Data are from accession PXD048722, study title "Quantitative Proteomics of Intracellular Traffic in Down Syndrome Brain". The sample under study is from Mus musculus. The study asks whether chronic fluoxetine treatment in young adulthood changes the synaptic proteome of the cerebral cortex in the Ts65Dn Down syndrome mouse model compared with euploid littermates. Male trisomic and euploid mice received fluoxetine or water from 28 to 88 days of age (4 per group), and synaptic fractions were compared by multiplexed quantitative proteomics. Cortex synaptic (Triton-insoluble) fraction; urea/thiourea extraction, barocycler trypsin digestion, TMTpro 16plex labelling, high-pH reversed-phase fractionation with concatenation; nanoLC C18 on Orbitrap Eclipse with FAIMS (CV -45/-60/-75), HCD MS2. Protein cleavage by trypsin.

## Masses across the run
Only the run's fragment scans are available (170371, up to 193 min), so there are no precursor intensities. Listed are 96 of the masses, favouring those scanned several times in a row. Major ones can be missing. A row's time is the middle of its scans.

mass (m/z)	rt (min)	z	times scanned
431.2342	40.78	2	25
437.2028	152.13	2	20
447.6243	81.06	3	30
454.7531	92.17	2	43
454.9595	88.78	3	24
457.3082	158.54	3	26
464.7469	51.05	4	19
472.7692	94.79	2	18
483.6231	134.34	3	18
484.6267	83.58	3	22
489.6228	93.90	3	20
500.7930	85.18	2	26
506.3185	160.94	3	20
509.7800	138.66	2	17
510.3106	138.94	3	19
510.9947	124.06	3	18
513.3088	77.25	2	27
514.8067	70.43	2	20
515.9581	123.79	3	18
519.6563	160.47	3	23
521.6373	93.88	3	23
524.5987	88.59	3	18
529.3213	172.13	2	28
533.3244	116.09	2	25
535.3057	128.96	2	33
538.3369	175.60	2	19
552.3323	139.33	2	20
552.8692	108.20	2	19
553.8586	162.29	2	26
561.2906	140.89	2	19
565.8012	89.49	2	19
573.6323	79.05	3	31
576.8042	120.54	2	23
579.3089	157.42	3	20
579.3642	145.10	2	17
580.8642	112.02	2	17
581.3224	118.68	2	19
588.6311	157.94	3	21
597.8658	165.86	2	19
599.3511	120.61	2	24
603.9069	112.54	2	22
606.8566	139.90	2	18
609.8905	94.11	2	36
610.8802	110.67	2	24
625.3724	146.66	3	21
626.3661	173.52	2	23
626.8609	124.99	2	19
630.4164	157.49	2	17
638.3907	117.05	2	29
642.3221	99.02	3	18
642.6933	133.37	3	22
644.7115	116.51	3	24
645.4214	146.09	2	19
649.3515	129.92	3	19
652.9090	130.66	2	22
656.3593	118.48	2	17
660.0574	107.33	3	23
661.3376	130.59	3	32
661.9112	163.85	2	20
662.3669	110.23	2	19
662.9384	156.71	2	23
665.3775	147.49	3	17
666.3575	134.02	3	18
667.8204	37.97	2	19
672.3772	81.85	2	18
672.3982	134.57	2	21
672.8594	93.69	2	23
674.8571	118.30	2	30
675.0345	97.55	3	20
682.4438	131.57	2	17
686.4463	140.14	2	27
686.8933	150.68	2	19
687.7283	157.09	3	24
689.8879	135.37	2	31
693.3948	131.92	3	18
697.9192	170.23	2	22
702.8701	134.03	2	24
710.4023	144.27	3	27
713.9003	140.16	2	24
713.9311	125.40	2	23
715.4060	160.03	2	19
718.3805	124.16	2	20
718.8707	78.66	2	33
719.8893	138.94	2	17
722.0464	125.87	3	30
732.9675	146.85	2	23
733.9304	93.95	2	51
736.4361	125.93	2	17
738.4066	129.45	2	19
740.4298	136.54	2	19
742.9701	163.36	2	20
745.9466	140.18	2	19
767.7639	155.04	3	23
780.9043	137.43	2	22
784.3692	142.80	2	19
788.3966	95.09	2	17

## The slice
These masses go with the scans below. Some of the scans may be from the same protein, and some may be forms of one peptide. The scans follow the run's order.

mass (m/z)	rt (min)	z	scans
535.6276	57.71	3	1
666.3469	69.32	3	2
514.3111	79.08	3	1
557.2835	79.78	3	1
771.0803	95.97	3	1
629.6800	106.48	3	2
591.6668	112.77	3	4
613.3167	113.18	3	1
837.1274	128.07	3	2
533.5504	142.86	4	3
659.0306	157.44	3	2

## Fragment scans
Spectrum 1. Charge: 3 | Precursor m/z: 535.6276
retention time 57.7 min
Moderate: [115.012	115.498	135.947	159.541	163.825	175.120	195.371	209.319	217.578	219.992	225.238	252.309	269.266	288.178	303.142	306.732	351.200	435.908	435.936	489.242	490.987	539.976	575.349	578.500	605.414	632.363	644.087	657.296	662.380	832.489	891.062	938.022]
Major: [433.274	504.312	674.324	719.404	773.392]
Peak labels:
ion	m/z
y1	175.12
y4	489.24
y6	674.32
y7	773.39
b1	433.27
b2	504.31
b3	575.35
b4	662.38
b5	719.40
b6	832.49
y6-NH3	657.30
Likeliest peptide: (tmtpro)-QAASGLVGQENAR, 99%
Source protein: RuvB-like 1 (Ruvbl1, P60122)

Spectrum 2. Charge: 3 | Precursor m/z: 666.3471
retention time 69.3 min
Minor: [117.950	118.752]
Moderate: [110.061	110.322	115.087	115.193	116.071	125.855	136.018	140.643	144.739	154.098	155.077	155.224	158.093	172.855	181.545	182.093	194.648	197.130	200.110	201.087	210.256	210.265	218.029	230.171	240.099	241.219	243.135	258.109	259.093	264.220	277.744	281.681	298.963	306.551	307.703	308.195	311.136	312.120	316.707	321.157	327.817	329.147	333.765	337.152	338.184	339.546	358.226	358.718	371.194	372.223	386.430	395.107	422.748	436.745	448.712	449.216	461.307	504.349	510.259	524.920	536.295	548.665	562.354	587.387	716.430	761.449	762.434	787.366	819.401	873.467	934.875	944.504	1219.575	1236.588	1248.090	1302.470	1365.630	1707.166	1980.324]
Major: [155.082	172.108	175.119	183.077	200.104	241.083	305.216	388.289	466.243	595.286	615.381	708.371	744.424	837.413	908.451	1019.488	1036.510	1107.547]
Peak labels:
ion	m/z
y1	175.12
y2	338.18
y3	466.24
y4	595.29
y5	708.37
y6	837.41
y7	908.45
y8	1036.51
y9	1107.55
y10	1236.59
y11	1365.63
b2	200.10
b3 2+	316.71
b4	761.45
y1-NH3	158.09
y2-NH3	321.16
y3-NH3	449.22
y6-H2O	819.40
y8-NH3	1019.49
b2-H2O	182.09
b2-NH3	183.08
b3-NH3	615.38
b3-H2O 2+	307.70
b3-NH3 2+	308.20
b4-NH3	744.42
b4-H2O 2+	372.22
b5-NH3	873.47
b5-H2O 2+	436.75
b6-NH3	944.50
b7-H2O 2+	536.30
a2	172.11
internal EA	201.09
internal EQ-H2O	240.10
internal EE-H2O	241.08
internal EI	243.14
internal EQ	258.11
internal EE	259.09
internal EAQ-H2O	311.14
internal EAQ	329.15
internal IEQ	371.19
internal AK(tmtpro)	504.35
internal K(tmtpro)E	562.35
internal AK(tmtpro)EE	762.43
whole tag	305.22
Likeliest peptide: QAK(tmtpro)EEAQAEIEQYR, 99%
Source protein: V-type proton ATPase subunit G 1 (Atp6v1g1, Q9CR51)

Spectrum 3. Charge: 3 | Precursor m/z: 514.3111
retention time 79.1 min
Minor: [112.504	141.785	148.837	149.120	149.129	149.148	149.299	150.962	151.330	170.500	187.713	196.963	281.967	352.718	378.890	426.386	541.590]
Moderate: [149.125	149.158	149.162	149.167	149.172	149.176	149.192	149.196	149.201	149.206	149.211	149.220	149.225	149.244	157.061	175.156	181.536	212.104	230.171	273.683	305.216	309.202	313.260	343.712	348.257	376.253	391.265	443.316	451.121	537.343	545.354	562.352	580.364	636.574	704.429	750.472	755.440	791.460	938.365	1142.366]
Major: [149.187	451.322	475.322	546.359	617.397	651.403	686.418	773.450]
Peak labels:
ion	m/z
y1	451.32
y2	580.36
y3	651.40
y4	750.47
b1	376.25
b2	475.32
b3	546.36
b4	617.40
b5	704.43
b6	791.46
y2-H2O	562.35
b5-H2O	686.42
b6-H2O	773.45
a1	348.26
whole tag	305.22
Likeliest peptide: (tmtpro)-AVAASSVAEK(tmtpro), 99%
Source protein: Junctophilin-4 (Jph4, Q80WT0)

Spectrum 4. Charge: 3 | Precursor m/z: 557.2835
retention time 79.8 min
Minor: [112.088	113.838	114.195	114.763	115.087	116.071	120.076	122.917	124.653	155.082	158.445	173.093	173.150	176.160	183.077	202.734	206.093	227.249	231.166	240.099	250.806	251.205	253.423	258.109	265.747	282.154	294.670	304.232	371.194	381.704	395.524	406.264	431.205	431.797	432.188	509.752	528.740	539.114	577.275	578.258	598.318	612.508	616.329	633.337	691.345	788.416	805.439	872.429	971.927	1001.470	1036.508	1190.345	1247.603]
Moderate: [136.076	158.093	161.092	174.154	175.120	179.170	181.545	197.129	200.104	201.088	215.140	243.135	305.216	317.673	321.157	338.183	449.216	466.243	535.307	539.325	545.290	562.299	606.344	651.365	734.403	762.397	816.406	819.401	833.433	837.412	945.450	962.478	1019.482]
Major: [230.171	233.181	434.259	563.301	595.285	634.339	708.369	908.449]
Compared with scan 2, this peptide measures about 327.19 Da lighter. Shared peaks include that scan's y1, y2, y3, y4, y5, y6, y7 and y8. Shifted by that mass: scan 2's b4 to 434.26 (b1 here).
Peak labels:
ion	m/z
y1	175.12
y2	338.18
y3	466.24
y4	595.29
y5	708.37
y6	837.41
y7	908.45
y8	1036.51
b1	434.26
b2	563.30
b3	634.34
b4	762.40
b5	833.43
b6	962.48
y1-NH3	158.09
y2-NH3	321.16
y3-NH3	449.22
y4-H2O	577.28
y4-NH3	578.26
y5-NH3	691.35
y6-H2O	819.40
y8-NH3	1019.48
y8-H2O 2+	509.75
b2-H2O	545.29
b3-H2O	616.33
b5-NH3	816.41
b6-NH3	945.45
a1	406.26
a2	535.31
a3	606.34
a4	734.40
a5	805.44
internal EA-CO	173.09
internal EA-H2O	183.08
internal AQ	200.10
internal EA	201.09
internal EI-CO	215.14
internal EQ-H2O	240.10
internal EI	243.14
internal EQ	258.11
internal IEQ	371.19
R-NH3 immonium	112.09
Y immonium	136.08
whole tag	305.22
Likeliest peptide: (tmtpro)-EEAQAEIEQYR, 99%
Source protein: V-type proton ATPase subunit G 1 (Atp6v1g1, Q9CR51)

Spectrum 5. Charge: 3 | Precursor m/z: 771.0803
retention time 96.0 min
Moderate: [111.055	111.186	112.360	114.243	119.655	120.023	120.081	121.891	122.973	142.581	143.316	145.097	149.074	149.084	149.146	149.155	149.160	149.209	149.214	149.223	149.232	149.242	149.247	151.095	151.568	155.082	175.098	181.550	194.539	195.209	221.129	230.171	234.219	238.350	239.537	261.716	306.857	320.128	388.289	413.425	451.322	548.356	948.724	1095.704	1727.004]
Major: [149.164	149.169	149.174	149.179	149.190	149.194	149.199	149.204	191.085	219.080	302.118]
Peak labels: -
Likeliest peptide: no reliable match

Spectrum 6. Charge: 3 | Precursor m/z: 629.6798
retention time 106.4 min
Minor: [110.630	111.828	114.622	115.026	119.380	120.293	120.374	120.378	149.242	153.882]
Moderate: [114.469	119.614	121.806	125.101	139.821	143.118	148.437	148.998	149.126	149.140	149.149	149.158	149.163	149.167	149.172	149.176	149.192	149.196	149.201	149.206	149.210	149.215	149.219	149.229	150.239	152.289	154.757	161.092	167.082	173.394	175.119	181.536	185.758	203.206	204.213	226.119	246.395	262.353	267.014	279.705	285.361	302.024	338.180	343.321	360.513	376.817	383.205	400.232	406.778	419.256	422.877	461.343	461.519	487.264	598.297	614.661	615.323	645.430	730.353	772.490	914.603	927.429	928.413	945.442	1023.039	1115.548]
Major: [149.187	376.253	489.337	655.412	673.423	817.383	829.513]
Peak labels:
ion	m/z
y1	175.12
y3	400.23
y4	487.26
y5	615.32
y6	730.35
y7	817.38
y8	945.44
y10	1115.55
b1	376.25
b2	489.34
b4	673.42
b5	772.49
b6	829.51
y3-NH3	383.21
y5-NH3	598.30
y8-H2O	927.43
y8-NH3	928.41
b4-H2O	655.41
a2	461.34
a4	645.43
internal PQ	226.12
Likeliest peptide: (tmtpro)-ALPSVGLQSDQSPQR, 99%
Source protein: Anion exchange protein 3 (Slc4a3, P16283)

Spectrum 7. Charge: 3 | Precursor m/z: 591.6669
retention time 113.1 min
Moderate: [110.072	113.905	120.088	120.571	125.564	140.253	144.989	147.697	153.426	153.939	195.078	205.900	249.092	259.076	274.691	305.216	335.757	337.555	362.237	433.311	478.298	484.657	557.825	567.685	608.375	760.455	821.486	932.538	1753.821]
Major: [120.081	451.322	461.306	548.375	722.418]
Peak labels:
ion	m/z
y1	451.32
y2	548.38
y2 2+	274.69
b1	362.24
b2	461.31
b3	608.38
b4	722.42
b5	821.49
y4-CH4SO	760.46
a2	433.31
F immonium	120.08
whole tag	305.22
Likeliest peptide: (tmtpro)-GVFNVQM(ox)EPK(tmtpro), 99%
Source protein: Eukaryotic translation initiation factor 2 subunit 1 (Eif2s1, Q6ZWX6)

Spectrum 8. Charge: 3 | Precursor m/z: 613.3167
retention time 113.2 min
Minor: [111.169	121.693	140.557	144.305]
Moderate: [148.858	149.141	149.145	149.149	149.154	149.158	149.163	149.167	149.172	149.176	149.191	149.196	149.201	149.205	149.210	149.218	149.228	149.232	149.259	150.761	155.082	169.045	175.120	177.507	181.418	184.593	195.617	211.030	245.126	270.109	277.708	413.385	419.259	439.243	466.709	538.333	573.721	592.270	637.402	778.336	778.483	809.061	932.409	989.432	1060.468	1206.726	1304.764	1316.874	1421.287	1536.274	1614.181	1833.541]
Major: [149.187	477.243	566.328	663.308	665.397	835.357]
Peak labels:
ion	m/z
y1	175.12
y5	477.24
y6	592.27
y7	663.31
y8	778.34
y9	835.36
y10	932.41
y10 2+	466.71
y11	989.43
y12	1060.47
b2	419.26
b3	566.33
b4	665.40
b5	778.48
y2-NH3	245.13
a3	538.33
a4	637.40
internal GP	155.08
internal PGD	270.11
Likeliest peptide: (tmtpro)-GGFVLAGPGDADGASSR, 99%
Source protein: Junctophilin-4 (Jph4, Q80WT0)

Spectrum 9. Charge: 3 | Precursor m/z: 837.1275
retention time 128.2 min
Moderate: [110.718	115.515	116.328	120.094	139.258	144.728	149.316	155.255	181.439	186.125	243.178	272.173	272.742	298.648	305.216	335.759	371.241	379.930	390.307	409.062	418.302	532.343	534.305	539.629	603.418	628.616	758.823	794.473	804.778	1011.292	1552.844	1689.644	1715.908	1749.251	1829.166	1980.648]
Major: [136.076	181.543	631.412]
Peak labels:
ion	m/z
y2	272.17
y3	371.24
y3 2+	186.13
y4	534.31
y11	1552.84
y12	1715.91
b1	418.30
b2	532.34
b3	631.41
b4	794.47
a1	390.31
a3	603.42
Y immonium	136.08
whole tag	305.22
Likeliest peptide: (tmtpro)-INVYYNEATGNK(tmtpro)YVPR, 99%
Source protein: Tubulin beta-2B chain (Tubb2b, Q9CWF2)

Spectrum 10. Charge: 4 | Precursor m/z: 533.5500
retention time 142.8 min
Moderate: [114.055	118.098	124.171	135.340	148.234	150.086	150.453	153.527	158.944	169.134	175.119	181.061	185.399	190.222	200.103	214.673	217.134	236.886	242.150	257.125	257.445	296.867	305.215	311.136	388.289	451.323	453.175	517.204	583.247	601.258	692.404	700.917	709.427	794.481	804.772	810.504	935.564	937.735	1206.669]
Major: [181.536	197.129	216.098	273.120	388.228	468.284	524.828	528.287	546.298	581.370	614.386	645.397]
Peak labels:
ion	m/z
y1	175.12
y5	935.56
y5 2+	468.28
y6 2+	524.83
y7 2+	581.37
y8 2+	645.40
y9 2+	709.43
y11 2+	794.48
b1	114.06
b6	601.26
y9-NH3 2+	700.92
b3-H2O	311.14
b6-H2O	583.25
internal SQG	273.12
whole tag	305.22
Likeliest peptide: (ac)-ASQSQGIQQLLQAEK(tmtpro)R, 99%
Source protein: V-type proton ATPase subunit G 1 (Atp6v1g1, Q9CR51)

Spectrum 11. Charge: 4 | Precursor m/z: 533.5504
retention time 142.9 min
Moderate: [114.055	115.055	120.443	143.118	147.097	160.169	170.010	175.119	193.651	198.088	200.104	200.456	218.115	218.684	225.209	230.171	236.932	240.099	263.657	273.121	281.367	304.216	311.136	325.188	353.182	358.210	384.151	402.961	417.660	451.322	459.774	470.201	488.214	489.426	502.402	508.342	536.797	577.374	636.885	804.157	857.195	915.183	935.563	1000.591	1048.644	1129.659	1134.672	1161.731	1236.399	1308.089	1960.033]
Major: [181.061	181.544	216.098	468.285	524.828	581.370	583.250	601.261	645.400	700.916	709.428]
The same precursor as scan 10 and at about the same time. The peaks in common include scan 10's b6, y1, y5, y5 2+, y6 2+, y7 2+, y8 2+ and y9 2+.
Peak labels:
ion	m/z
y1	175.12
y2 2+	304.22
y5	935.56
y5 2+	468.29
y6	1048.64
y6 2+	524.83
y7	1161.73
y7 2+	581.37
y8 2+	645.40
y9 2+	709.43
b1	114.06
b6	601.26
y5-NH3 2+	459.77
y8-NH3 2+	636.89
y9-NH3 2+	700.92
b3-H2O	311.14
b6-H2O	583.25
internal SQ-H2O	198.09
internal QA	200.10
internal SQ	216.10
internal SQG	273.12
Likeliest peptide: (ac)-ASQSQGIQQLLQAEK(tmtpro)R, 99%
Source protein: V-type proton ATPase subunit G 1 (Atp6v1g1, Q9CR51)

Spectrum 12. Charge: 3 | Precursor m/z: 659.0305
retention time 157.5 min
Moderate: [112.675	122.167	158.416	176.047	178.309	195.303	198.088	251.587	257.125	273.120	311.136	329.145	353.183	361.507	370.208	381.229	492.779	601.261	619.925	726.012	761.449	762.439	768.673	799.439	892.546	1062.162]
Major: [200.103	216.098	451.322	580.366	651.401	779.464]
Relative to scan 11, the neutral mass is about 156.10 Da lighter. Shared peaks include that scan's b6. Shifted by that mass: scan 11's y5 to 779.46 (y4 here), y6 to 892.55 (y5 here).
Peak labels:
ion	m/z
y1	451.32
y2	580.37
y3	651.40
y4	779.46
y5	892.55
b3	329.15
b6	601.26
y4-H2O	761.45
y4-NH3	762.44
y4-H2O 2+	381.23
b3-H2O	311.14
internal SQ-H2O	198.09
internal QA	200.10
internal SQ	216.10
internal QQ	257.13
internal SQG	273.12
internal IQQ	370.21
Likeliest peptide: (ac)-ASQSQGIQQLLQAEK(tmtpro), 98%
Source protein: V-type proton ATPase subunit G 1 (Atp6v1g1, Q9CR51)

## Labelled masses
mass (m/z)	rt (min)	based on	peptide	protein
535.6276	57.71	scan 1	(tmtpro)-QAASGLVGQENAR	Ruvbl1
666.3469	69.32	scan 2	QAK(tmtpro)EEAQAEIEQYR	Atp6v1g1
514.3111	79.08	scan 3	(tmtpro)-AVAASSVAEK(tmtpro)	Jph4
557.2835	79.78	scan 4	(tmtpro)-EEAQAEIEQYR	Atp6v1g1
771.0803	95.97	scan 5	unassigned	-
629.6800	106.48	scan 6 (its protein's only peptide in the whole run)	(tmtpro)-ALPSVGLQSDQSPQR	Slc4a3 (rests on one peptide)
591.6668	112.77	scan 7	(tmtpro)-GVFNVQM(ox)EPK(tmtpro)	Eif2s1
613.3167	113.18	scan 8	(tmtpro)-GGFVLAGPGDADGASSR	Jph4
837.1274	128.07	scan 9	(tmtpro)-INVYYNEATGNK(tmtpro)YVPR	Tubb2b
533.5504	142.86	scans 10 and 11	(ac)-ASQSQGIQQLLQAEK(tmtpro)R	Atp6v1g1
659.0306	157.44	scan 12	(ac)-ASQSQGIQQLLQAEK(tmtpro)	Atp6v1g1

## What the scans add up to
- Scans 2, 4, 10, 11 and 12: 4 peptides of V-type proton ATPase subunit G 1 (Atp6v1g1, Q9CR51). These scans cover residues 2-17 and 35-48 of its 118 residues.
- Scans 3 and 8: 2 peptides of Junctophilin-4 (Jph4, Q80WT0). These scans cover residues 193-209 and 392-401 of its 628 residues.